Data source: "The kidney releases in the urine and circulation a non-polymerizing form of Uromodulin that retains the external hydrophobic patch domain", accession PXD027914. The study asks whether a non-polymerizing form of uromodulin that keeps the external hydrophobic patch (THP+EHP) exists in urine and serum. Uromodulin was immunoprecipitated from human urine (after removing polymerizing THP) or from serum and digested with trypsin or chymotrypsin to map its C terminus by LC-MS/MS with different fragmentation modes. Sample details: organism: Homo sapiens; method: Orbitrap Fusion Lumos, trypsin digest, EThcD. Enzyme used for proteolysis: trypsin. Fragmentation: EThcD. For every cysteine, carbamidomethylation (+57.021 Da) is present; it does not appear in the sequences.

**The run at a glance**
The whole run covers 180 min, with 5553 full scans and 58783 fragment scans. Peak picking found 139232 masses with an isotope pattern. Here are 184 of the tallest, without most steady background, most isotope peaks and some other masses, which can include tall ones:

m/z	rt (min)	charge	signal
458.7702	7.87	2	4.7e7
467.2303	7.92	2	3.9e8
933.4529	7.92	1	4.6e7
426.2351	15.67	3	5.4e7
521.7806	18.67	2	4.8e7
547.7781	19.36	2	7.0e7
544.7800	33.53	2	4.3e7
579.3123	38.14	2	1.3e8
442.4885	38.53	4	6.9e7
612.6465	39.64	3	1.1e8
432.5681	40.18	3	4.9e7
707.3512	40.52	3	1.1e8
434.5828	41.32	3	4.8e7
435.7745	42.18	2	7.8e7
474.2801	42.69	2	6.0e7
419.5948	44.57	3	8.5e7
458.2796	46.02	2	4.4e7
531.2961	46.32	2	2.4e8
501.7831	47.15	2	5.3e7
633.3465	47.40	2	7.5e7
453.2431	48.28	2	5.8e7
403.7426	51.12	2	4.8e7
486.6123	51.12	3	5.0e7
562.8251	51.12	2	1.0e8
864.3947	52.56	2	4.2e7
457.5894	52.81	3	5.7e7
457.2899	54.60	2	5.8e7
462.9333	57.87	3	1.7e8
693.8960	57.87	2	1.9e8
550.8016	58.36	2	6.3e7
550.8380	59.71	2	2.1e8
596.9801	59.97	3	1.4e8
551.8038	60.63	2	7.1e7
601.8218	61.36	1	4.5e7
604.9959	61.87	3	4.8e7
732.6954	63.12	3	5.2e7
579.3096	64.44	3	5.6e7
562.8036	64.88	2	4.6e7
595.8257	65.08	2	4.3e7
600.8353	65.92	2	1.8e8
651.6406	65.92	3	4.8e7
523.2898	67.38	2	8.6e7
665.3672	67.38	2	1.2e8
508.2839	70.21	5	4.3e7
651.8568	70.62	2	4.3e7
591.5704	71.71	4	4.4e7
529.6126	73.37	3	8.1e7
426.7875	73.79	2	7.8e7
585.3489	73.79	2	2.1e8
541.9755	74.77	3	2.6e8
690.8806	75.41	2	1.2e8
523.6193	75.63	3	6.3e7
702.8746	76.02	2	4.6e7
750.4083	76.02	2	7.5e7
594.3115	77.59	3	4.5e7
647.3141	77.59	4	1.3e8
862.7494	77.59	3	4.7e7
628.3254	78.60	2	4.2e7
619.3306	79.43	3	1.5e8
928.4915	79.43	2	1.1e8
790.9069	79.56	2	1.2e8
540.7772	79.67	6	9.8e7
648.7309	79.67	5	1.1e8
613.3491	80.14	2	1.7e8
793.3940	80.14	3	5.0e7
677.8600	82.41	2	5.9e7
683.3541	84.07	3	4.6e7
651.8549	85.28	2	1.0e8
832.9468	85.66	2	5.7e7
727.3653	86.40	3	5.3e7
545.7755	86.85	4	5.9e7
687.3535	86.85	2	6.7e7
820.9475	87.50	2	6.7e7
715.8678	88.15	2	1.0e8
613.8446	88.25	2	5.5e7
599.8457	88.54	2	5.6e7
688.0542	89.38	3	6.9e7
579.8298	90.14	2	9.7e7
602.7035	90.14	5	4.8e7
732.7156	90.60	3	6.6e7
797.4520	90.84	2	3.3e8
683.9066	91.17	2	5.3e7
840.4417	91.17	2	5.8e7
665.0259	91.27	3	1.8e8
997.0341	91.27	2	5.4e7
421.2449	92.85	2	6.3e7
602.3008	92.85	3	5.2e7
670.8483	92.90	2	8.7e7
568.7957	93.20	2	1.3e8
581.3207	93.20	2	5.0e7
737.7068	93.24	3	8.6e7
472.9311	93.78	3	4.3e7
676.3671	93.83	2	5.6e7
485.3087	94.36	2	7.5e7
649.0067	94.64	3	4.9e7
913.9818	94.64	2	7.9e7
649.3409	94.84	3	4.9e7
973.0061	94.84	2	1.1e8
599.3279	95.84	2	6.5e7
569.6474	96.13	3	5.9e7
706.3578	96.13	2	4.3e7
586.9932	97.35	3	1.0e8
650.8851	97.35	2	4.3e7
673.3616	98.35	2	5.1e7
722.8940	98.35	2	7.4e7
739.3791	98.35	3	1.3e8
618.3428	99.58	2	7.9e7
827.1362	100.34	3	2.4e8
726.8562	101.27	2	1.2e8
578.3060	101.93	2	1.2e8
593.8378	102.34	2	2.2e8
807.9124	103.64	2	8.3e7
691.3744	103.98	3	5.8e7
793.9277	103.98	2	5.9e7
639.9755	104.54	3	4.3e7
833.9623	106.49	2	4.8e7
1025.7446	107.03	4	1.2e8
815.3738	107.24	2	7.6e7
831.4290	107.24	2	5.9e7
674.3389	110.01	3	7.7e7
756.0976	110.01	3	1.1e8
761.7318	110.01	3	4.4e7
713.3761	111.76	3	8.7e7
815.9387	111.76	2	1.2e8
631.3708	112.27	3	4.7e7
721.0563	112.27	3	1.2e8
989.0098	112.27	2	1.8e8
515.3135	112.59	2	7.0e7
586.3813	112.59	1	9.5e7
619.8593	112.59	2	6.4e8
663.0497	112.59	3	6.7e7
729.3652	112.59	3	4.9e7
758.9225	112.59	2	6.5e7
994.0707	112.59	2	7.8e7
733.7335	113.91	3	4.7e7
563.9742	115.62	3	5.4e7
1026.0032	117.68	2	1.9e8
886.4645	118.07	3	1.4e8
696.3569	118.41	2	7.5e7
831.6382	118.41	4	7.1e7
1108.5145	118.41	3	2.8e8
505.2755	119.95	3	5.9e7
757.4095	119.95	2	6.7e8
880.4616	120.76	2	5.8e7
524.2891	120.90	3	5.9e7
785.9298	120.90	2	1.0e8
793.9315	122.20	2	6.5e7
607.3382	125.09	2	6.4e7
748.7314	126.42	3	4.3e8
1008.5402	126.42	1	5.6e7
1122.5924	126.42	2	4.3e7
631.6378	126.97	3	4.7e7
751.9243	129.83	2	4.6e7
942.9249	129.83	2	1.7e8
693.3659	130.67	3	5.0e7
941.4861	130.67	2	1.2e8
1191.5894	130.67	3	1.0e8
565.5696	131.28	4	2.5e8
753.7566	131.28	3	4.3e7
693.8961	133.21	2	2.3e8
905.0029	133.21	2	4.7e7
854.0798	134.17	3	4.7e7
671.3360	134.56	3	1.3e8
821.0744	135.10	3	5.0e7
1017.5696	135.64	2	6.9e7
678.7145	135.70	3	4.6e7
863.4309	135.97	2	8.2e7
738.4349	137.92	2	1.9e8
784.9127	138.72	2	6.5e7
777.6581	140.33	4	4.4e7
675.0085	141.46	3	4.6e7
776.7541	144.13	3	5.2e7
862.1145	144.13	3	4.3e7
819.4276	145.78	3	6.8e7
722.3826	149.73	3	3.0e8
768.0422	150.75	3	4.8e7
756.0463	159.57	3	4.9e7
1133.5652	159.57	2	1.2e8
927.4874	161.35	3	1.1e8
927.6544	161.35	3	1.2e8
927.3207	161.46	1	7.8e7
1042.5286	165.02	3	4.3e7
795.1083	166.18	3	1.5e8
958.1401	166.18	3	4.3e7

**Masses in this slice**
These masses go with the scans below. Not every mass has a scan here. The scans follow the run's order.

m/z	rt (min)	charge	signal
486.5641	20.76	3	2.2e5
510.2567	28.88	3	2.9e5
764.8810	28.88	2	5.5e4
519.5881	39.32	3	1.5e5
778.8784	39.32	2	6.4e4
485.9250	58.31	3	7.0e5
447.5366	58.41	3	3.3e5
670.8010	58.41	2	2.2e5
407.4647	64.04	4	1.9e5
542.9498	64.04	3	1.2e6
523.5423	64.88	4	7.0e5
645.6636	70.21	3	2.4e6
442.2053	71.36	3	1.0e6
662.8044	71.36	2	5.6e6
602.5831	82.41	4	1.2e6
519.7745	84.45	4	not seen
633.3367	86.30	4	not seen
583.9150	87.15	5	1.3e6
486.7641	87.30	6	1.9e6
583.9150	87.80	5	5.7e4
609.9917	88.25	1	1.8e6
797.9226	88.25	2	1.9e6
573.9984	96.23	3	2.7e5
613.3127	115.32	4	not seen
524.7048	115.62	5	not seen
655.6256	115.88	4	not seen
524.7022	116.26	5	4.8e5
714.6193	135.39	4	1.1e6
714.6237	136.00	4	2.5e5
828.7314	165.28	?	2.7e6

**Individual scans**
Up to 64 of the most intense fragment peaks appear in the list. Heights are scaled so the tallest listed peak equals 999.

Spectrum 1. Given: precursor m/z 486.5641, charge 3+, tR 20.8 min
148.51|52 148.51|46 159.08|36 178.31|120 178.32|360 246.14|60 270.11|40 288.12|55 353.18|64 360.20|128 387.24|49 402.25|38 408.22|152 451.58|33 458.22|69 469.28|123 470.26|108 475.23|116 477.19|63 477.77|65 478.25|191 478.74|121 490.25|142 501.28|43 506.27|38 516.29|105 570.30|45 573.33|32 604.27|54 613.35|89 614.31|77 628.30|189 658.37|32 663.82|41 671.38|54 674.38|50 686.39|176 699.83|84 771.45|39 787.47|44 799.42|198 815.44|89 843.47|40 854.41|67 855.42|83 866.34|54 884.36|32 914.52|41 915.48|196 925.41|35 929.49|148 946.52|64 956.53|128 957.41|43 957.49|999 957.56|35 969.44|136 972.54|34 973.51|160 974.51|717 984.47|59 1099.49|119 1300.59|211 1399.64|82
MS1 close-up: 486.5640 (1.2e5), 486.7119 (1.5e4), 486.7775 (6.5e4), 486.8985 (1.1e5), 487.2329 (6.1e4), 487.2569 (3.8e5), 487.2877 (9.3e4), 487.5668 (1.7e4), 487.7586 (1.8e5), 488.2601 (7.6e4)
Fragment assignments: 506.27 is y4+ | 490.25 is z4+ | 855.42 is z7+ +LHD | 984.47 is z8+ +E | 1099.49 is z9+ +D | 628.30 is z10++ +R | 360.20 is c3+ +ADR | 475.23 is c4+ +D | 604.27 is c5+ +E | 854.41 is c7+ +LH | 969.44 is c8+ +D | 1300.59 is c11+ +YAP | 159.08 is a2+
Suggested sequence: ADRDELHDYAPR, 0.99
Probably co-isolated: ASEGLNNLR, 2+, precursor 487.26. Ions: 288.12 is b3+ | 402.25 is y3+ | 458.22 is b5+ | 516.29 is y4+ | 686.39 is y6+ | 815.44 is y7+

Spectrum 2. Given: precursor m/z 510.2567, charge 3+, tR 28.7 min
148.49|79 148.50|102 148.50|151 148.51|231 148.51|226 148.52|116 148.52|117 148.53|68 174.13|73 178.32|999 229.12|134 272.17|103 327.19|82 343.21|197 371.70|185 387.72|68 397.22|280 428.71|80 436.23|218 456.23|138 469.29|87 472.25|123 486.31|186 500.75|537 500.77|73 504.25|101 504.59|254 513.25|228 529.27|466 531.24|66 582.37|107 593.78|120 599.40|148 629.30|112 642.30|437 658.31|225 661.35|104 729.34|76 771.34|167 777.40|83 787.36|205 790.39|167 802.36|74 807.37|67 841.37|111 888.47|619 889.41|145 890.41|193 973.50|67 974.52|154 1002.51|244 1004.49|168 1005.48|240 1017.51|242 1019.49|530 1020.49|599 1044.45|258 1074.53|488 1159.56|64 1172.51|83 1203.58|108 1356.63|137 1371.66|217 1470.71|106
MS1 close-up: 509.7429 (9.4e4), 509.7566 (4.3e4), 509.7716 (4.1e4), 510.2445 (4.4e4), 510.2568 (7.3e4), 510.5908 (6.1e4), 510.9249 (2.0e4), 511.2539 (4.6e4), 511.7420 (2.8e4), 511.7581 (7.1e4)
Fragment assignments: 272.17 is y2+ +PR | 343.21 is y3+ +A | 472.25 is y4+ +E | 529.27 is y5+ +G | 658.31 is y6+ +E | 787.36 is y7+ +E | 327.19 is z3+ +APR | 456.23 is z4+ +E | 513.25 is z5+ +G | 642.30 is z6+ +E | 771.34 is z7+ +E | 1044.45 is z9+ +LC | 1172.51 is z10+ +Q | 1356.63 is z12+ +AI | 469.29 is b4+ | 582.37 is b5+ +L | 371.70 is b6++ +C | 436.23 is b7++ +E | 500.75 is b8++ +E | 593.78 is b10++ +GE | 629.30 is b11++ +A | 174.13 is c1+ +R | 486.31 is c4+ +AIQ | 599.40 is c5+ +L | 888.47 is c7+ +CE | 1017.51 is c8+ +E | 1074.53 is c9+ +G | 1203.58 is c10+ +E | 1371.66 is c12+ +AP | 504.25 is parent-H2O+++
Suggested sequence: RAIQLCEEGEAPR, 0.99

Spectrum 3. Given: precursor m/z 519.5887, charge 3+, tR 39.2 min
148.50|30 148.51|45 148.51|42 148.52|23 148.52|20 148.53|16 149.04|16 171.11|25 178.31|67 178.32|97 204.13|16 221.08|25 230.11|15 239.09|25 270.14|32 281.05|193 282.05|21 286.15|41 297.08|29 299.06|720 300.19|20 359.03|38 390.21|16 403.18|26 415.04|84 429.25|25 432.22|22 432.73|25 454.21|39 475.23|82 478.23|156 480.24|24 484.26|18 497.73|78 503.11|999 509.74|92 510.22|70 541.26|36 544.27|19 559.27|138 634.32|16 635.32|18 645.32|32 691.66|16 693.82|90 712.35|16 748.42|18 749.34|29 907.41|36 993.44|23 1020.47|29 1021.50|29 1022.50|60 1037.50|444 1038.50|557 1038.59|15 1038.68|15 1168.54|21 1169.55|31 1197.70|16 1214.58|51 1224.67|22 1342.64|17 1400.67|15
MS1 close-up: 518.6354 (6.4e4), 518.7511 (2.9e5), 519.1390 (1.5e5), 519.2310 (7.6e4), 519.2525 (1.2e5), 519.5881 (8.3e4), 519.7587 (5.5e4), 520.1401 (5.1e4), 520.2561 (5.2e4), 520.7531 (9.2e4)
Fragment assignments: 693.82 is y13++ | 1168.54 is z11+ | 171.11 is b2+ +AV | 390.21 is c4+ | 1214.58 is c12+ | 1342.64 is c13+ +Q | 1037.50 is y10-H2O+ | 1038.50 is y10-NH3+ | 1169.55 is z11+H+ | 403.18 is internal-EVSS
Suggested sequence: AVAMEVSSHGLDQGR, 0.90

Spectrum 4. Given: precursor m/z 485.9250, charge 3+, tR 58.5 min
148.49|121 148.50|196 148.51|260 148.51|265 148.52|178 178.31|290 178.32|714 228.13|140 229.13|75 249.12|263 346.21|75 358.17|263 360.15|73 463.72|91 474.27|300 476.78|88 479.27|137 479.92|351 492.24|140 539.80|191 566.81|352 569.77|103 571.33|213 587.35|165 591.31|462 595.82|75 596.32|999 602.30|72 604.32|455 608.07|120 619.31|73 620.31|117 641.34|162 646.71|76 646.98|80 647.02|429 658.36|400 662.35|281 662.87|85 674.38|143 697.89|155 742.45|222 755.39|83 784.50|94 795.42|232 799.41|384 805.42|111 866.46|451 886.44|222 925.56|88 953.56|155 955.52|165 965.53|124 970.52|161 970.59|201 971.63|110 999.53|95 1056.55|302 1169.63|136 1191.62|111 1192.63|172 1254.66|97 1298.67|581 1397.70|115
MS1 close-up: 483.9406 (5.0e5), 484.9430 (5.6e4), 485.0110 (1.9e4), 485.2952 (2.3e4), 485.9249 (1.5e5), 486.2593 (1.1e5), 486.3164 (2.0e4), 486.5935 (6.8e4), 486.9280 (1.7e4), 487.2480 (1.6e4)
Fragment assignments: 474.27 is y4+ | 587.35 is y5+ +L | 674.38 is y6+ +S | 539.80 is y10++ | 604.32 is y11++ +E | 571.33 is z5+ | 658.36 is z6+ +S | 795.42 is z7+ +H | 866.46 is z8+ +A | 965.53 is z9+ +V | 1191.62 is z11+ +EP | 596.32 is z11++ | 249.12 is b2+ +FT | 492.24 is c4+ | 591.31 is c5+ +V | 662.35 is c6+ +A | 799.41 is c7+ +H | 886.44 is c8+ +S | 999.53 is c9+ +L | 1056.55 is c10+ +G | 1169.63 is c11+ +L | 1298.67 is c12+ +E | 1192.63 is z11+H+ | 360.15 is b3-H2O+ | 479.92 is parent-H2O+++
Suggested sequence: FTEPVAHSLGLER, 0.99

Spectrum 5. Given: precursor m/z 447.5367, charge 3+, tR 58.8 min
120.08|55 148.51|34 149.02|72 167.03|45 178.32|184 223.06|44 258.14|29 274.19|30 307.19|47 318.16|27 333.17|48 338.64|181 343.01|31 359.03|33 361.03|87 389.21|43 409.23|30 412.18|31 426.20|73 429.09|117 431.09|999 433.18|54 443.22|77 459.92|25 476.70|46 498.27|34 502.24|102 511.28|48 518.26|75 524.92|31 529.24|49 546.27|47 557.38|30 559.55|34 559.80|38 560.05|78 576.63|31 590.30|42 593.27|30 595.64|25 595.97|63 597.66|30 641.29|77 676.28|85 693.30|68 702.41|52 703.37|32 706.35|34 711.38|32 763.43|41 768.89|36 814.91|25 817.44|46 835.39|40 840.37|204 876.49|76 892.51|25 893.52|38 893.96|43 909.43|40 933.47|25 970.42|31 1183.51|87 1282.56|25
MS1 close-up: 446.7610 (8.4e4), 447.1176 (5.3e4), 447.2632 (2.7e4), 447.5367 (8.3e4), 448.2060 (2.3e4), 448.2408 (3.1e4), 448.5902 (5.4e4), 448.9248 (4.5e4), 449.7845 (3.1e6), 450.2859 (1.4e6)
Fragment assignments: 274.19 is y2+ +VR | 389.21 is y3+ +D | 518.26 is y4+ +E | 333.17 is y5++ +F | 502.24 is z4+ | 909.43 is z7+ +LM(ox)F | 529.24 is b4+ | 676.28 is b5+ +M(ox) | 338.64 is b5++ | 412.18 is b6++ +F | 476.70 is b7++ +E | 318.16 is c2+ +HY | 433.18 is c3+ +D | 546.27 is c4+ +L | 693.30 is c5+ +M(ox) | 840.37 is c6+ +F | 1183.51 is c9+ +EDV | 593.27 is y9-H2O++ | 426.20 is parent-CH4SO+++ | 120.08 is immonium F
Suggested sequence: HYDLM(ox)FEDVR, 0.99

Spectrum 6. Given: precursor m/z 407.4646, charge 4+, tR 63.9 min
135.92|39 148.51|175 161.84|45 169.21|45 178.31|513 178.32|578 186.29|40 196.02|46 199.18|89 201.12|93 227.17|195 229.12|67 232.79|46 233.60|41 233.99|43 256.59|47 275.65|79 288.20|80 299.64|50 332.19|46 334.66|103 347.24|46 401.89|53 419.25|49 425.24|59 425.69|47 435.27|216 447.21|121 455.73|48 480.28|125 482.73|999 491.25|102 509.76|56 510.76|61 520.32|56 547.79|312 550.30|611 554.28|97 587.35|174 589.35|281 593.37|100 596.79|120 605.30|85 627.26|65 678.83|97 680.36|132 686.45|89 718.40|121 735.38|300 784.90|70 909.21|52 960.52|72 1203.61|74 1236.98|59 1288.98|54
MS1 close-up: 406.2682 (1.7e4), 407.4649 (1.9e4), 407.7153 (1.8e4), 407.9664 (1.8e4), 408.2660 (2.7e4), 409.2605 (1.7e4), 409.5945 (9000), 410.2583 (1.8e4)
Fragment assignments: 288.20 is y2+ +LR | 435.27 is y3+ +F | 550.30 is y4+ +D | 275.65 is y4++ | 332.19 is y5++ +I | 419.25 is z3+ +FLR | 718.40 is z6+ +AID | 960.52 is z8+ +LE | 1203.61 is z10+ +EN | 680.36 is z11++ +R | 447.21 is b8++ | 482.73 is b9++ +A | 596.79 is b11++ +ID | 425.24 is c4+ | 554.28 is c5+ +E | 334.66 is c6++ +N | 455.73 is c8++ +LE | 491.25 is c9++ +A | 547.79 is c10++ +I | 605.30 is c11++ +D | 678.83 is c12++ +F | 735.38 is c13++ +L | 201.12 is internal-ID-CO | 229.12 is internal-ID
Suggested sequence: HGGRENLEAIDFLR, 0.99

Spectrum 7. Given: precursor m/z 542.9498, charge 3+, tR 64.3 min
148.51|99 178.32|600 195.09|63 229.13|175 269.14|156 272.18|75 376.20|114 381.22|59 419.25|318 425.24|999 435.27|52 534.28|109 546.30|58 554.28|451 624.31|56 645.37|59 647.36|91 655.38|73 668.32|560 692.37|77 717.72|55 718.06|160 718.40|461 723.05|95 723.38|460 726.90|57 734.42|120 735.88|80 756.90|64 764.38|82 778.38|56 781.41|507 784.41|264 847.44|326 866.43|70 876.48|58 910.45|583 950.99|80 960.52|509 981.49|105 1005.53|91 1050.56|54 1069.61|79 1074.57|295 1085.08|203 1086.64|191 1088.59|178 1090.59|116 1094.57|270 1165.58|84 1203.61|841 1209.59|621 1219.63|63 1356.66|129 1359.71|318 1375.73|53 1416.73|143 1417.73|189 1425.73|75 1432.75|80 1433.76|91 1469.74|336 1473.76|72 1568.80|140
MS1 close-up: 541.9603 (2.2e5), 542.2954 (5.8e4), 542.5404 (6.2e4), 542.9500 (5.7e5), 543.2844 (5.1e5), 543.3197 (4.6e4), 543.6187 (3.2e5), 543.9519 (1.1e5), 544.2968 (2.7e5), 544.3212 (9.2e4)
The same neutral mass as scan 6, at another charge and at about the same time. The peaks in common include scan 6's c4+, c5+, y3+, z3+, z6+, z8+ and z10+.
Fragment assignments: 435.27 is y3+ +FLR | 734.42 is y6+ +AID | 1090.59 is y9+ +NLE | 1219.63 is y10+ +E | 1375.73 is y11+ +R | 1432.75 is y12+ +G | 272.18 is z2+ +LR | 419.25 is z3+ +F | 534.28 is z4+ +D | 647.36 is z5+ +I | 718.40 is z6+ +A | 847.44 is z7+ +E | 960.52 is z8+ +L | 1074.57 is z9+ +N | 1203.61 is z10+ +E | 1359.71 is z11+ +R | 1416.73 is z12+ +G | 1473.76 is z13+ +G | 195.09 is b2+ +HG | 764.38 is b7+ | 269.14 is c3+ +HGG | 425.24 is c4+ +R | 554.28 is c5+ +E | 668.32 is c6+ +N | 781.41 is c7+ +L | 910.45 is c8+ +E | 981.49 is c9+ +A | 1094.57 is c10+ +I | 1209.59 is c11+ +D | 1356.66 is c12+ +F | 1469.74 is c13+ +L | 645.37 is y5-H2O+ | 1417.73 is z12+ 13C | 1433.76 is y12+ 13C
Suggested sequence: HGGRENLEAIDFLR, 0.99

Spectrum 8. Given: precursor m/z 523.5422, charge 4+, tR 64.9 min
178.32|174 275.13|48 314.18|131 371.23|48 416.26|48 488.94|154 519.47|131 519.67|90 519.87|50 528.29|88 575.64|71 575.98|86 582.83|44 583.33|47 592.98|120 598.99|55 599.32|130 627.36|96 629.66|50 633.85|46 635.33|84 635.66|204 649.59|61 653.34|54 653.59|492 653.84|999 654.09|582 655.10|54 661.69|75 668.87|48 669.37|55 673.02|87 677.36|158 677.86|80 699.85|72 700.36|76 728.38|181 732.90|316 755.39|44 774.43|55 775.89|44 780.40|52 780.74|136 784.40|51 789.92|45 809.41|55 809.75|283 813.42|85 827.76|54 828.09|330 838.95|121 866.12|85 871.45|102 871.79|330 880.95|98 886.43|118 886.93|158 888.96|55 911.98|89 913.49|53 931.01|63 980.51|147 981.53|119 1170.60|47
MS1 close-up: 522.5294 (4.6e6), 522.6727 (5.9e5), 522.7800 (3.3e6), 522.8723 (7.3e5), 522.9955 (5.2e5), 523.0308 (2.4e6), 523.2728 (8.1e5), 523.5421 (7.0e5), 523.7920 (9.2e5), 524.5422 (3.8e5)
Fragment assignments: 732.90 is y13++ | 488.94 is y13+++ | 416.26 is z4+ | 774.43 is z14++ | 583.33 is z16+++ +TV | 528.29 is b5+ | 627.36 is b6+ +V | 314.18 is b6++ | 838.95 is c15++ | 931.01 is c17++ +AI | 981.53 is c18++ +T | 913.49 is b17-H2O++
Suggested sequence: RNGTVVPYTDDKITVAITK, 0.90

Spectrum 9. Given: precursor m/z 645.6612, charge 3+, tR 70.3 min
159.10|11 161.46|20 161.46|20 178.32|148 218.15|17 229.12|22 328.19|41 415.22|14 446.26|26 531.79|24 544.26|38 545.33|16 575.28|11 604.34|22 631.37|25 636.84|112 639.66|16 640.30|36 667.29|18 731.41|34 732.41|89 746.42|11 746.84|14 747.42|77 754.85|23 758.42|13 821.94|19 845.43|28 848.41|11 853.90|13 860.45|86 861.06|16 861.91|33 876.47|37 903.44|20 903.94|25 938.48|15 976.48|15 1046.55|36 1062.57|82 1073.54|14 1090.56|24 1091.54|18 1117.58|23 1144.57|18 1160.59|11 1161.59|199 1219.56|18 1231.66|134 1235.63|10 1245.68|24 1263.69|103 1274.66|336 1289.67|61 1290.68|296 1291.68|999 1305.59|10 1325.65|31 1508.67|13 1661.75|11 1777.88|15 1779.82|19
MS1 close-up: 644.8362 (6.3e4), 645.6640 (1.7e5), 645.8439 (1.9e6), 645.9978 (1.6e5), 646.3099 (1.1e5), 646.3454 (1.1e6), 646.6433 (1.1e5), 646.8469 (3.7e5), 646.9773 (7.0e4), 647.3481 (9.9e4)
Fragment assignments: 754.85 is y13++ | 861.91 is y15++ +TL | 159.10 is z1+ +R | 1091.54 is z9+ | 746.84 is z13++ | 853.90 is z15++ +TL | 903.44 is z16++ +V | 758.42 is c7+ | 1325.65 is c12+ | 1777.88 is c16+ | 639.66 is parent-H2O+++ | 903.94 is z16++ 13C
Suggested sequence: IVTLGPCSDDLHNPQLR, 0.90

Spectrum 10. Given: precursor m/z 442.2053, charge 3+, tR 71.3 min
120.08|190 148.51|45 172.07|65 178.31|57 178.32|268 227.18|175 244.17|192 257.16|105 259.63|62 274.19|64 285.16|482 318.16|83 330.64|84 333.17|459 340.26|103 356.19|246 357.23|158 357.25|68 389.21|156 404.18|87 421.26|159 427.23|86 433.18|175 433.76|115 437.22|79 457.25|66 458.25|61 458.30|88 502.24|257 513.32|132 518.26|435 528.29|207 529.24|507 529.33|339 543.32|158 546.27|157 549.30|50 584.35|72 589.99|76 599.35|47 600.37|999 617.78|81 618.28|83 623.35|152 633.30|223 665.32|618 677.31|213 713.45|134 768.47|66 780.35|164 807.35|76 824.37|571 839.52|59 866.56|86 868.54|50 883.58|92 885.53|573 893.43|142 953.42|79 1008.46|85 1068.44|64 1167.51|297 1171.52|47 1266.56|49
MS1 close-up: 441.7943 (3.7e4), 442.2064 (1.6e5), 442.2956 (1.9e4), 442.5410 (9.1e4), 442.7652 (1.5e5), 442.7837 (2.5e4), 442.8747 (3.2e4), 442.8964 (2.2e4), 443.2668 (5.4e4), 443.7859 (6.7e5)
Relative to scan 5, this peptide measures about 15.99 Da lighter. The peaks in common include that scan's c2+, c3+, c4+, y2+, y3+, y4+, y5++ and z4+. Shifted by that mass, divided by the ion's charge: scan 5's b5++ to 330.64, b6++ to 404.18, c5+ to 677.31, c6+ to 824.37, c9+ to 1167.51.
Fragment assignments: 274.19 is y2+ +VR | 389.21 is y3+ +D | 518.26 is y4+ +E | 259.63 is y4++ | 665.32 is y5+ +F | 333.17 is y5++ | 502.24 is z4+ | 780.35 is z6+ +MF | 893.43 is z7+ +L | 1008.46 is z8+ +D | 1171.52 is z9+ +Y | 529.24 is b4+ | 330.64 is b5++ +M | 807.35 is b6+ +F | 404.18 is b6++ | 318.16 is c2+ +HY | 433.18 is c3+ +D | 546.27 is c4+ +L | 677.31 is c5+ +M | 824.37 is c6+ +F | 953.42 is c7+ +E | 1068.44 is c8+ +D | 1167.51 is c9+ +V | 257.16 is y2-NH3+ | 120.08 is immonium F
Suggested sequence: HYDLMFEDVR, 0.99

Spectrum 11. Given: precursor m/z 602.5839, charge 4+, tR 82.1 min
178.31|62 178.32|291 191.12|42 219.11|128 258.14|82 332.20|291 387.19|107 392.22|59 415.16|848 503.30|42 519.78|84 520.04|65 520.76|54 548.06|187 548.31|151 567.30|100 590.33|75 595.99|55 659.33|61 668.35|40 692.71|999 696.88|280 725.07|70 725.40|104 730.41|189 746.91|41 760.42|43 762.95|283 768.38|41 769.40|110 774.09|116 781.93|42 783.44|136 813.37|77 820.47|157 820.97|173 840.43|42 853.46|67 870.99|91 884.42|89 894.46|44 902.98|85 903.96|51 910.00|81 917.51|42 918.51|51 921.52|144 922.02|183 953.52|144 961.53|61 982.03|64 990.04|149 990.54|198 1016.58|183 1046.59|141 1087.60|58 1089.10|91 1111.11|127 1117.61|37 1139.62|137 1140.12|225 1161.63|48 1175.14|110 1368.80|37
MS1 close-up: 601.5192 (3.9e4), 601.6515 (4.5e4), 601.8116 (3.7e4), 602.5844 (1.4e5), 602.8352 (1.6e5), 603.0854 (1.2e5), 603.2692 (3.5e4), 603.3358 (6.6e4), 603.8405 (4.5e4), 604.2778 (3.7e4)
Fragment assignments: 961.53 is y17++ | 990.04 is y18++ +G | 692.71 is y19+++ +P | 519.78 is y19++++ | 730.41 is y20+++ +L | 548.06 is y20++++ | 567.30 is z5+ | 668.35 is z6+ +T | 769.40 is z7+ +T | 884.42 is z8+ +D | 520.76 is z9++ +R | 696.88 is z12++ +RPV | 853.46 is z15++ +VDV | 910.00 is z16++ +L | 953.52 is z17++ +S | 982.03 is z18++ +G | 725.07 is z20+++ +LP | 774.09 is z21+++ +F | 219.11 is b2+ +AF | 332.20 is b3+ +L | 503.30 is c5+ | 590.33 is c6+ +S | 917.51 is c9+ +LVD | 1016.58 is c10+ +V | 1368.80 is c13+ +RPV | 762.95 is c14++ +R | 820.47 is c15++ +D | 870.99 is c16++ +T | 921.52 is c17++ +T | 1046.59 is c19++ +HL | 1111.11 is c20++ +E | 1139.62 is c21++ +G | 768.38 is y7-NH3+ | 191.12 is a2+ | 258.14 is internal-GSL | 520.04 is y19++++ 13C | 548.31 is y20++++ 13C | 725.40 is z20+++ 13C | 820.97 is c15++ 13C | 922.02 is c17++ 13C | 990.54 is y18++ 13C | 1140.12 is c21++ 13C
Suggested sequence: AFLPGSLVDVRPVRDTTHLEGK, 0.99

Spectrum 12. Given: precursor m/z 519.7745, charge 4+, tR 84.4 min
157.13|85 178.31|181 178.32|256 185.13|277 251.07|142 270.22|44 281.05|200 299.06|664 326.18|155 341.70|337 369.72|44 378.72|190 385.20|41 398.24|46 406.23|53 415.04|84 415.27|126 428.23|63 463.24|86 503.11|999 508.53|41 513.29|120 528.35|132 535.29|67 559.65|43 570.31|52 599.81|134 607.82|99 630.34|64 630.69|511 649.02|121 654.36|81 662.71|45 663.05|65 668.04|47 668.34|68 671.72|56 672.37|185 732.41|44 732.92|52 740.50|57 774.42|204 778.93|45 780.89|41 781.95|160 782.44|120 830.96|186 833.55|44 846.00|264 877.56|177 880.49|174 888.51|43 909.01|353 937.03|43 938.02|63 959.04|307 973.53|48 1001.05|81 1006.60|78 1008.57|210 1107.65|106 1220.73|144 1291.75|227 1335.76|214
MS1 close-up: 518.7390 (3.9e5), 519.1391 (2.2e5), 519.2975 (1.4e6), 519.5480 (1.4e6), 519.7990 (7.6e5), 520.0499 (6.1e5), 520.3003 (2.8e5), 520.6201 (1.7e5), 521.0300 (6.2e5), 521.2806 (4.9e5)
Fragment assignments: no ion series assigned
Suggested sequence: no confident match

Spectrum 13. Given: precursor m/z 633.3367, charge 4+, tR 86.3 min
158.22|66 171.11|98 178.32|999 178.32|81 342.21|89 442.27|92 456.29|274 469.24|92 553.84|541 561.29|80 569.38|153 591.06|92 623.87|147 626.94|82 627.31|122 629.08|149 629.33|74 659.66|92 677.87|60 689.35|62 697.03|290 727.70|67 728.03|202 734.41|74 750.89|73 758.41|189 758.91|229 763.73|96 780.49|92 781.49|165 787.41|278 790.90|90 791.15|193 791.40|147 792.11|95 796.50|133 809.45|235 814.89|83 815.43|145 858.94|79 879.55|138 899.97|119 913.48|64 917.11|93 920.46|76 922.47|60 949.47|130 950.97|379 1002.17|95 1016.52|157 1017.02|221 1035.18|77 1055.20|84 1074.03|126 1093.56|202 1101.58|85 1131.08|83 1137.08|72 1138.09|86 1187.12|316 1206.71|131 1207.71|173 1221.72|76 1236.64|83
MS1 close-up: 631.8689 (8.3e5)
Fragment assignments: 758.91 is y13++ | 697.03 is y18+++ | 1101.58 is y19++ +I | 763.73 is y20+++ +S | 787.41 is y21+++ +A | 1016.52 is z9+ | 750.89 is z13++ | 1093.56 is z19++ | 1137.08 is z20++ +S | 171.11 is b2+ +AV | 442.27 is b5+ +ASI | 758.41 is c14++ | 858.94 is c16++ +NS | 1017.02 is c19++ +STQ | 1074.03 is c20++ +N | 1187.12 is c22++ +LL | 629.08 is parent-NH3++++ | 629.33 is parent-NH3++++ 13C
Suggested sequence: AVASIIACDIHPLHNSSTQNLLR, 0.99
Probably co-isolated: ASPNVNILPALR, 2+, precursor 632.87. Ions: 456.29 is y4+ | 469.24 is b5+ | 569.38 is y5+ | 796.50 is y7+ | 809.45 is b8+

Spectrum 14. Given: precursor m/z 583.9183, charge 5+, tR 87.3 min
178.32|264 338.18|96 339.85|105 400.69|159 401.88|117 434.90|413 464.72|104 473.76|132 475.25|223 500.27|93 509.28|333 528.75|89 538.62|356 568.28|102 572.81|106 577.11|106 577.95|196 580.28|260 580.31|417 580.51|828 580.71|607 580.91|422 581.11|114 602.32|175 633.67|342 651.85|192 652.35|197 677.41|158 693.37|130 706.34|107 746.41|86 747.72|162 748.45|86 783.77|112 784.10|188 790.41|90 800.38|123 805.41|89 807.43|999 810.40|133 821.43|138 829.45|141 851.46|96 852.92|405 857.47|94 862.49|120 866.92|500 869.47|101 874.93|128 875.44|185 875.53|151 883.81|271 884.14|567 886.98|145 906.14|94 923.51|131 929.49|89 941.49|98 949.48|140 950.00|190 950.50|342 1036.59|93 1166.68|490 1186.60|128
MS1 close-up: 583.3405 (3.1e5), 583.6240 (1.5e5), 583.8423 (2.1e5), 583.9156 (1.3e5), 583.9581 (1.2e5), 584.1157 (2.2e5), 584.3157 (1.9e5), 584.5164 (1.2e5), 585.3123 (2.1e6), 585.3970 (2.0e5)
Fragment assignments: 807.43 is y15++ | 538.62 is y15+++ | 950.00 is y17++ +WV | 633.67 is y17+++ | 568.28 is z4+ | 572.81 is z10++ | 473.76 is b10++ | 509.28 is b11++ +A | 602.32 is b12++ +W | 651.85 is b13++ +V | 677.41 is c7+ | 748.45 is c8+ +A | 862.49 is c9+ +N | 851.46 is c17++ | 886.98 is c18++ +A | 783.77 is c24+++ | 829.45 is c25+++ +H | 883.81 is c26+++ +Y | 929.49 is c27+++ +H | 941.49 is y17-NH3++ | 500.27 is b11-H2O++ | 1186.60 is b12-NH3+ | 580.31 is parent-H2O^5 | 580.51 is parent-NH3^5 | 580.71 is parent-NH3^5 13C | 580.91 is parent-NH3^5 13C2 | 581.11 is parent-NH3^5 13C3 | 652.35 is b13++ 13C | 784.10 is c24+++ 13C | 884.14 is c26+++ 13C | 950.50 is y17++ 13C
Suggested sequence: IAHPLAGANTAWVPSPTAAALHALHYHK, 0.90

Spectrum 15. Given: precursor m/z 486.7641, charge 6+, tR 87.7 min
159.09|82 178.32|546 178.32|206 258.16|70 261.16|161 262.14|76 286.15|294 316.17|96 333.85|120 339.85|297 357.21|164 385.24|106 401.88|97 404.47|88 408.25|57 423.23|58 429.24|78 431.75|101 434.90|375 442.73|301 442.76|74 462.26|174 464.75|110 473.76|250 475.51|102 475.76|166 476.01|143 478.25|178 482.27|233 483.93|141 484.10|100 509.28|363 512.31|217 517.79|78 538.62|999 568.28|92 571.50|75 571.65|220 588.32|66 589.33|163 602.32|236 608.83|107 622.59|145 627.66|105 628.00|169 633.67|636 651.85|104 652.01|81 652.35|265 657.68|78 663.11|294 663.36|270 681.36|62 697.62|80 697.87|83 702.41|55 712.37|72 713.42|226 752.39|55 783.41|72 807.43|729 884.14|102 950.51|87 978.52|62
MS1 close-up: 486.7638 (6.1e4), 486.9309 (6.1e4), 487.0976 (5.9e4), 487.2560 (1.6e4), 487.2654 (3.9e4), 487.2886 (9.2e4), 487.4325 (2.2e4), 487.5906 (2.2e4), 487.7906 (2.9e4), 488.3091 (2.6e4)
The same neutral mass as scan 14, in a different charge state and at about the same time. The peaks in common include that scan's b10++, b11++, b12++, b13++, y15++, y15+++, y17+++ and z4+.
Fragment assignments: 807.43 is y15++ | 538.62 is y15+++ | 571.65 is y16+++ +V | 633.67 is y17+++ +W | 568.28 is z4+ | 681.36 is z5+ +L | 752.39 is z6+ +A | 652.01 is z18+++ | 423.23 is b9++ | 473.76 is b10++ +T | 509.28 is b11++ +A | 602.32 is b12++ +W | 651.85 is b13++ +V | 431.75 is c9++ | 482.27 is c10++ +T | 517.79 is c11++ +A | 464.75 is b10-H2O++ | 783.41 is b16-H2O++ | 483.93 is parent-NH3^6 | 258.16 is internal-WV-CO | 286.15 is internal-WV | 159.09 is immonium W | 484.10 is parent-NH3^6 13C
Suggested sequence: IAHPLAGANTAWVPSPTAAALHALHYHK, 0.90

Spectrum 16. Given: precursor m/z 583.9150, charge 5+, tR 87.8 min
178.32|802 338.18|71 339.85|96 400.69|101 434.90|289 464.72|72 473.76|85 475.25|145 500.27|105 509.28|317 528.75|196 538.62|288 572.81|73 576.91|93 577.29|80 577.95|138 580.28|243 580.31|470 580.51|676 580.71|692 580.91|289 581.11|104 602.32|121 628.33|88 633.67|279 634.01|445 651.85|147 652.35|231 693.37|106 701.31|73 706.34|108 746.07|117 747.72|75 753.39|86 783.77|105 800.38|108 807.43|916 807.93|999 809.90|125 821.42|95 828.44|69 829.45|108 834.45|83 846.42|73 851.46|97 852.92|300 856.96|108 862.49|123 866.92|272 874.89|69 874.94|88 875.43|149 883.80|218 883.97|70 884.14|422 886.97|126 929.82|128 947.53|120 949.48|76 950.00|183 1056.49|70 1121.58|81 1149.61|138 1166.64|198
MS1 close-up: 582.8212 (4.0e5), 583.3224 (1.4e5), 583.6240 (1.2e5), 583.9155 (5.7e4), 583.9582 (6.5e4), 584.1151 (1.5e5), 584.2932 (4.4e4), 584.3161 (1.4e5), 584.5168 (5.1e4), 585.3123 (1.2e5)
The same neutral mass as scan 15, in a different charge state and at about the same time. The peaks in common include that scan's b10++, b11++, b12++, b13++, y15++, y15+++ and y17+++.
Fragment assignments: 807.43 is y15++ | 538.62 is y15+++ | 856.96 is y16++ +V | 950.00 is y17++ +W | 633.67 is y17+++ | 572.81 is z10++ | 628.33 is z17+++ | 473.76 is b10++ | 509.28 is b11++ +A | 602.32 is b12++ +W | 651.85 is b13++ +V | 1166.64 is b24++ | 862.49 is c9+ | 851.46 is c17++ | 886.97 is c18++ +A | 746.07 is c23+++ | 783.77 is c24+++ +L | 829.45 is c25+++ +H | 883.80 is c26+++ +Y | 828.44 is b9-NH3+ | 500.27 is b11-H2O++ | 580.31 is parent-H2O^5 | 580.51 is parent-NH3^5 | 580.71 is parent-NH3^5 13C | 580.91 is parent-NH3^5 13C2 | 581.11 is parent-NH3^5 13C3 | 634.01 is y17+++ 13C | 652.35 is b13++ 13C | 807.93 is y15++ 13C | 884.14 is c26+++ 13C
Suggested sequence: IAHPLAGANTAWVPSPTAAALHALHYHK, 0.90

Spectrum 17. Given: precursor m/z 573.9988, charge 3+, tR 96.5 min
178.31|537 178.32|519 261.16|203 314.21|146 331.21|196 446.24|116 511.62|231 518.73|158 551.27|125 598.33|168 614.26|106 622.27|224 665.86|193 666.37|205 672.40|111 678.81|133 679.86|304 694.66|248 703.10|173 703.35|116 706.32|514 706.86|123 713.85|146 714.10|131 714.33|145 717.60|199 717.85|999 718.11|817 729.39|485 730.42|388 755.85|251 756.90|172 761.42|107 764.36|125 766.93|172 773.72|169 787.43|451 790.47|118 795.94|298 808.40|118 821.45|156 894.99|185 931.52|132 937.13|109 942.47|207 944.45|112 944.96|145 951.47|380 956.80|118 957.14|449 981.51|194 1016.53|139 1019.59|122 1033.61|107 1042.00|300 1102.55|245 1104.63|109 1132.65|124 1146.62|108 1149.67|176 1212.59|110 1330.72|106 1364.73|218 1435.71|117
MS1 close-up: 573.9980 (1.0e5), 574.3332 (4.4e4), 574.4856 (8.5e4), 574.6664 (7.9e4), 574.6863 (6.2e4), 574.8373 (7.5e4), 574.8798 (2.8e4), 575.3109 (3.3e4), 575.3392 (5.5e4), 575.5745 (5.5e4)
Fragment assignments: 1033.61 is y10+ | 730.42 is y14++ | 790.47 is z7+ | 1104.63 is z11+ | 1330.72 is z13+ +EP | 665.86 is z13++ | 261.16 is b2+ +LF | 761.42 is c7+ | 931.52 is c9+ +LG | 1364.73 is c13+ | 795.94 is c15++ +LL | 666.37 is z13++ 13C
Suggested sequence: LFIEPSGLGHPAQLLK, 0.35; or LFIEPSGLGHPAQLIK, 0.30; or LFIEPSGLGHPAQILK, 0.30
These differ only by I and L, which have the same mass.

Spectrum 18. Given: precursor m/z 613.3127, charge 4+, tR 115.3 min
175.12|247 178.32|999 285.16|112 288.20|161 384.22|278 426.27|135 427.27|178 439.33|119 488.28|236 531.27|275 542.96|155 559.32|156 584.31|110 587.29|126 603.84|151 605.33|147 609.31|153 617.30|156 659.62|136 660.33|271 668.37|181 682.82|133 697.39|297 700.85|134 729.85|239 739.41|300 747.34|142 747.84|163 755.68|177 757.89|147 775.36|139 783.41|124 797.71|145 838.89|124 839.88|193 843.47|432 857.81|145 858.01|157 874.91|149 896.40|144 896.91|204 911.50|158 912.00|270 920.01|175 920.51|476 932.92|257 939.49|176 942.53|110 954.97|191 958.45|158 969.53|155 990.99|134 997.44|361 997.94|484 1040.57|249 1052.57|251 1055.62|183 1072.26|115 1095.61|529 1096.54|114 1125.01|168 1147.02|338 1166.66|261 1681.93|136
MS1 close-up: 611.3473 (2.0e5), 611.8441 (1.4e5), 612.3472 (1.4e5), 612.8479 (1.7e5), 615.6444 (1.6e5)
Fragment assignments: 175.12 is y1+ +R | 288.20 is y2+ +L | 488.28 is y4+ +EA | 559.32 is y5+ +A | 729.85 is z13++ | 954.97 is c17++
Suggested sequence: LMAELLAAYNEKEEQASAEALR, 0.90

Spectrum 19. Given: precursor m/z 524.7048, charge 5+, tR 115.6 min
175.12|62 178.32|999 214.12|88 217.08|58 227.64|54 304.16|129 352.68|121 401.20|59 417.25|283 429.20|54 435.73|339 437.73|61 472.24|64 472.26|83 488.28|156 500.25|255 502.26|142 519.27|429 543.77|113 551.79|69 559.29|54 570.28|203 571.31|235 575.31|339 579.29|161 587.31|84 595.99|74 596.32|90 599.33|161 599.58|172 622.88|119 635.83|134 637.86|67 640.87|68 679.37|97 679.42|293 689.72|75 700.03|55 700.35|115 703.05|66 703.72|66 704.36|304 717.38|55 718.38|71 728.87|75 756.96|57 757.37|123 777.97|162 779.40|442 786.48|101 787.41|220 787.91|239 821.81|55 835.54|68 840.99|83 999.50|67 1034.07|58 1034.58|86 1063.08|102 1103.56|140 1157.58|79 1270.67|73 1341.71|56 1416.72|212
Fragment assignments: 175.12 is y1+ +R | 595.99 is z15+++ | 679.37 is z17+++ +LH | 703.05 is b18+++ | 835.54 is c7+ | 840.99 is c14++ | 1034.07 is c17++ +EAW | 689.72 is c17+++ | 596.32 is z15+++ 13C | 1034.58 is c17++ 13C
Suggested sequence: LLILDLHQEPLLHQEAWGLKPR, 0.70; or LLLLDLHQEPLLHQEAWGLKPR, 0.10; or something else, 0.20
These differ only by I and L, which have the same mass.
Probably co-isolated: TDALAVEGLESALER, 3+, precursor 525.27. Ions: 217.08 is b2+ | 304.16 is y2+ | 401.20 is b4+ | 417.25 is y3+ | 472.24 is b5+ | 488.28 is y4+ | 571.31 is b6+ | 575.31 is y5+ | 700.35 is b7+ | 704.36 is y6+ | 757.37 is b8+ | 999.50 is b10+

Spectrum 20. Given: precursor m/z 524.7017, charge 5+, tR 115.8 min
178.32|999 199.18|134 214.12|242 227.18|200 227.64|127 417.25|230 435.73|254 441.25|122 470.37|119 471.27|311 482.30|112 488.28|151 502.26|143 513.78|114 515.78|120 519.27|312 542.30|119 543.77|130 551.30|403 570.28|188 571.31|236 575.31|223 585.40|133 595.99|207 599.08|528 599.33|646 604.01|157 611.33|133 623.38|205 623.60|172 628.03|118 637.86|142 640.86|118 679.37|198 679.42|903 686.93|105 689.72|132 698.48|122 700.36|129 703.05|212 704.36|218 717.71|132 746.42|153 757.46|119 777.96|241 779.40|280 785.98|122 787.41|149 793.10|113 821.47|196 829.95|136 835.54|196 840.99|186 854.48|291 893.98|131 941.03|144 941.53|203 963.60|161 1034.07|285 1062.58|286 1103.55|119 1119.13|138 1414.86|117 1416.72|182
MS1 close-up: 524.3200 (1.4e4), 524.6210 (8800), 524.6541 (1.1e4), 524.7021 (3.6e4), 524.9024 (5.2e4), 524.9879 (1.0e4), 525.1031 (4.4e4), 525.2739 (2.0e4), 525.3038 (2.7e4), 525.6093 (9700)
Fragment assignments: 611.33 is y10++ | 595.99 is z15+++ | 679.37 is z17+++ +LH | 717.71 is z18+++ +D | 793.10 is z20+++ +IL | 227.18 is b2+ +LL | 703.05 is b18+++ | 470.37 is c4+ | 585.40 is c5+ +D | 698.48 is c6+ +L | 835.54 is c7+ +H | 963.60 is c8+ +Q | 482.30 is c8++ | 840.99 is c14++ | 604.01 is c15+++ +E | 941.03 is c16++ +A | 1034.07 is c17++ +W | 689.72 is c17+++ | 1062.58 is c18++ +G | 1119.13 is c19++ +L | 746.42 is c19+++ | 821.47 is c21+++ +KP | 1414.86 is c12-H+ | 199.18 is a2+ | 941.53 is c16++ 13C
Suggested sequence: LLILDLHQEPLLHQEAWGLKPR, 0.85; or LLLLDLHQEPLLHQEAWGLKPR, 0.15
These differ only by I and L, which have the same mass.
Probably co-isolated: TDALAVEGLESALER, 3+, precursor 525.27. Ions: 417.25 is y3+ | 488.28 is y4+ | 571.31 is b6+ | 575.31 is y5+ | 704.36 is y6+

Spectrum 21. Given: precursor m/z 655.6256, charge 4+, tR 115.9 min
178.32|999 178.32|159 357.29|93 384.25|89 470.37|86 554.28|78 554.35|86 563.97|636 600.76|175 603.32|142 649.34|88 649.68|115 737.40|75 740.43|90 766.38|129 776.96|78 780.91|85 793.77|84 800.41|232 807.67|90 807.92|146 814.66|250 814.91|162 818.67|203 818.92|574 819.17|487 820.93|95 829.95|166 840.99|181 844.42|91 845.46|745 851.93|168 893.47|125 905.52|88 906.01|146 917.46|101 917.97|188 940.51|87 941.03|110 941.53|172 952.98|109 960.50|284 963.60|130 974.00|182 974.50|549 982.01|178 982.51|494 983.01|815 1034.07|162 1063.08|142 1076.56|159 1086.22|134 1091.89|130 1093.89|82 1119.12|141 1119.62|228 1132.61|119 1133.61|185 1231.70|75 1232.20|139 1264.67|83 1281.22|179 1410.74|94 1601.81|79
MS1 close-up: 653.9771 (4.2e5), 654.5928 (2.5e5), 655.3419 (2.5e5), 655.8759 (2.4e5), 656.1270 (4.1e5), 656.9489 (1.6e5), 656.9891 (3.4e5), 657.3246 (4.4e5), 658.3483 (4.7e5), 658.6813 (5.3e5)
The same neutral mass as scan 20, at another charge and at about the same time. Recurring here: scan 20's c4+, c8+, c14++, c16++, c17++ and c19++.
Fragment assignments: 384.25 is z3+ +KPR | 554.35 is z5+ +GL | 740.43 is z6+ +W | 940.51 is z8+ +EA | 603.32 is z10++ +HQ | 893.47 is z15++ | 1132.61 is z19++ | 357.29 is c3+ +LLI | 470.37 is c4+ +L | 963.60 is c8+ | 776.96 is c13++ | 840.99 is c14++ +Q | 905.52 is c15++ +E | 941.03 is c16++ +A | 1034.07 is c17++ +W | 1119.12 is c19++ +GL | 1231.70 is c21++ +KP | 941.53 is z8+H+ | 1119.62 is c19++ 13C | 1232.20 is c21++ 13C
Suggested sequence: LLILDLHQEPLLHQEAWGLKPR, 0.75; or LLLLDLHQEPLLHQEAWGLKPR, 0.10
These differ only by I and L, which have the same mass.

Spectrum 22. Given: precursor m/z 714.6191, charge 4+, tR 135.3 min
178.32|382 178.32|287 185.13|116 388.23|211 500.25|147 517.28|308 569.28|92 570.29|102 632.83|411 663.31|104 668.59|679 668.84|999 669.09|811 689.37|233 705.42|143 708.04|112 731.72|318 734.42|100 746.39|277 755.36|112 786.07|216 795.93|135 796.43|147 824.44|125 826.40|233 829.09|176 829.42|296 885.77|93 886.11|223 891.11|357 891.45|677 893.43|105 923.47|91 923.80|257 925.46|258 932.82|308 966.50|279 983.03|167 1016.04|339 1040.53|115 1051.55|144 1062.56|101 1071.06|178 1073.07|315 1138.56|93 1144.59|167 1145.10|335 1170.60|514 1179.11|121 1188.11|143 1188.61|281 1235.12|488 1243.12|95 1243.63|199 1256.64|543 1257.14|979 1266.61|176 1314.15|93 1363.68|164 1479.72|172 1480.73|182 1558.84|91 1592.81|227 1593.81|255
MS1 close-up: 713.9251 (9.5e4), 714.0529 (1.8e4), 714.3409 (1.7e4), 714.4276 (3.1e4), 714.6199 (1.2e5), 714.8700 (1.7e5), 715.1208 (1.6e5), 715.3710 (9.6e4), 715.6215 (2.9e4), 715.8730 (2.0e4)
Fragment assignments: 731.72 is y20+++ | 786.07 is y21+++ +Y | 1243.12 is y22++ +E | 829.09 is y22+++ | 891.11 is y23+++ +W | 668.59 is y23++++ | 569.28 is z5+ | 755.36 is z6+ +W | 826.40 is z7+ +A | 925.46 is z8+ +V | 632.83 is z11++ +KPN | 689.37 is z12++ +L | 746.39 is z13++ +N | 795.93 is z14++ +V | 824.44 is z15++ +G | 983.03 is z18++ +VFA | 1040.53 is z19++ +D | 1170.60 is z21++ +YP | 1235.12 is z22++ +E | 885.77 is z23+++ +W | 923.47 is z24+++ +I | 185.13 is b2+ +AI | 500.25 is b4+ +WE | 663.31 is b5+ +Y | 388.23 is c3+ +AIW | 517.28 is c4+ +E | 1138.56 is c9+ | 1266.61 is c11+ +AG | 1479.72 is c13+ +VN | 1592.81 is c14+ +L | 966.50 is c17++ +KPN | 1016.04 is c18++ +V | 1051.55 is c19++ +A | 1144.59 is c20++ +W | 1188.11 is c21++ +S | 1256.64 is c22++ +H | 1314.15 is c23++ +D | 1363.68 is c24++ +V | 570.29 is z5+H+ | 668.84 is y23++++ 13C | 669.09 is y23++++ 13C2 | 796.43 is z14++ 13C | 829.42 is y22+++ 13C | 886.11 is z23+++ 13C | 891.45 is y23+++ 13C | 923.80 is z24+++ 13C | 1145.10 is c20++ 13C | 1188.61 is c21++ 13C | 1243.63 is y22++ 13C | 1257.14 is c22++ 13C | 1480.73 is c13+ 13C | 1593.81 is c14+ 13C
Suggested sequence: AIWEYPDVFAGVNLKPNVAWSHDVK, 0.99

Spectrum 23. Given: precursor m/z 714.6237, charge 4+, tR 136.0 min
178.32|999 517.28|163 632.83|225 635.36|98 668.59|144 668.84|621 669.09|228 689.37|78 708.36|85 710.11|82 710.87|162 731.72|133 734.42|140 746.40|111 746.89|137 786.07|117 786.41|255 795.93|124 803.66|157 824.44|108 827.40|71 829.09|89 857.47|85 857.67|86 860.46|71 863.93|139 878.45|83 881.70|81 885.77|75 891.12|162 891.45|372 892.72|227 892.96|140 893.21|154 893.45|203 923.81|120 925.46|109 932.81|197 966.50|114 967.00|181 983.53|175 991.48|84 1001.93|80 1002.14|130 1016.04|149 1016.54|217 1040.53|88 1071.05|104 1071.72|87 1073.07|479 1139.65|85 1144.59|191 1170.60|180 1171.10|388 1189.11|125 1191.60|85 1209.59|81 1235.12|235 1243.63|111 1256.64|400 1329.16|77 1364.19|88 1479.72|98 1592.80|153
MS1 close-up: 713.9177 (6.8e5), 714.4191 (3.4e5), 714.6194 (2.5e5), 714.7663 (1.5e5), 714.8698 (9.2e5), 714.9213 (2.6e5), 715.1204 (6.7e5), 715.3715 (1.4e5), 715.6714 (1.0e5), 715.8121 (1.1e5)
Same precursor as scan 22. The peaks in common include scan 22's z11++, z12++, z13++, z14++, z15++, z21++, z22++ and z23+++.
Fragment assignments: 731.72 is y20+++ | 786.07 is y21+++ +Y | 829.09 is y22+++ +E | 891.12 is y23+++ +W | 668.59 is y23++++ | 925.46 is z8+ | 632.83 is z11++ +KPN | 689.37 is z12++ +L | 746.40 is z13++ +N | 795.93 is z14++ +V | 824.44 is z15++ +G | 1170.60 is z21++ | 1235.12 is z22++ +E | 885.77 is z23+++ +W | 517.28 is c4+ | 991.48 is c8+ | 1209.59 is c10+ +FA | 1479.72 is c13+ +GVN | 1592.80 is c14+ +L | 966.50 is c17++ +KPN | 1016.04 is c18++ +V | 1144.59 is c20++ +AW | 1256.64 is c22++ +SH | 827.40 is z7+H+ | 710.11 is parent-H2O++++ | 746.89 is z13++ 13C | 786.41 is y21+++ 13C | 891.45 is y23+++ 13C | 967.00 is c17++ 13C | 1016.54 is c18++ 13C | 1171.10 is z21++ 13C
Suggested sequence: AIWEYPDVFAGVNLKPNVAWSHDVK, 0.90

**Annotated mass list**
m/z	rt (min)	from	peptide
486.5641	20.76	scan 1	ADRDELHDYAPR
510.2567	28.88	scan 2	RAIQLCEEGEAPR
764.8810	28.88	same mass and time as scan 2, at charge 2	RAIQLCEEGEAPR
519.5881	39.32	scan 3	AVAMEVSSHGLDQGR
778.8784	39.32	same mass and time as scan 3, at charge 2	AVAMEVSSHGLDQGR
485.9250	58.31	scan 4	FTEPVAHSLGLER
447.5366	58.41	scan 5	HYDLM(ox)FEDVR
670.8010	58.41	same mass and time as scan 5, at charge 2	HYDLM(ox)FEDVR
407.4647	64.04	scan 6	HGGRENLEAIDFLR
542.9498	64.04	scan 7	HGGRENLEAIDFLR
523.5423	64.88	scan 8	RNGTVVPYTDDKITVAITK
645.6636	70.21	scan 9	IVTLGPCSDDLHNPQLR
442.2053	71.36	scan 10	HYDLMFEDVR
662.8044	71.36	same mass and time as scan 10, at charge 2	HYDLMFEDVR
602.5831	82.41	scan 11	AFLPGSLVDVRPVRDTTHLEGK
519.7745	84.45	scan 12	no label
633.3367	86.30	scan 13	AVASIIACDIHPLHNSSTQNLLR
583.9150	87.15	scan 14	IAHPLAGANTAWVPSPTAAALHALHYHK
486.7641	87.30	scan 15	IAHPLAGANTAWVPSPTAAALHALHYHK
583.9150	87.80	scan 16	IAHPLAGANTAWVPSPTAAALHALHYHK
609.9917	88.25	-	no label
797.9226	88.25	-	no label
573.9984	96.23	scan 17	LFIEPSGLGHPAQLLK (I or L uncertain)
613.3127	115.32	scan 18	LMAELLAAYNEKEEQASAEALR
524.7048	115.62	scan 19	LLILDLHQEPLLHQEAWGLKPR (uncertain)
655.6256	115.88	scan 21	LLILDLHQEPLLHQEAWGLKPR (I or L uncertain)
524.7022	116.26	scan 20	LLILDLHQEPLLHQEAWGLKPR
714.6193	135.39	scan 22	AIWEYPDVFAGVNLKPNVAWSHDVK
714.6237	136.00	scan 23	AIWEYPDVFAGVNLKPNVAWSHDVK
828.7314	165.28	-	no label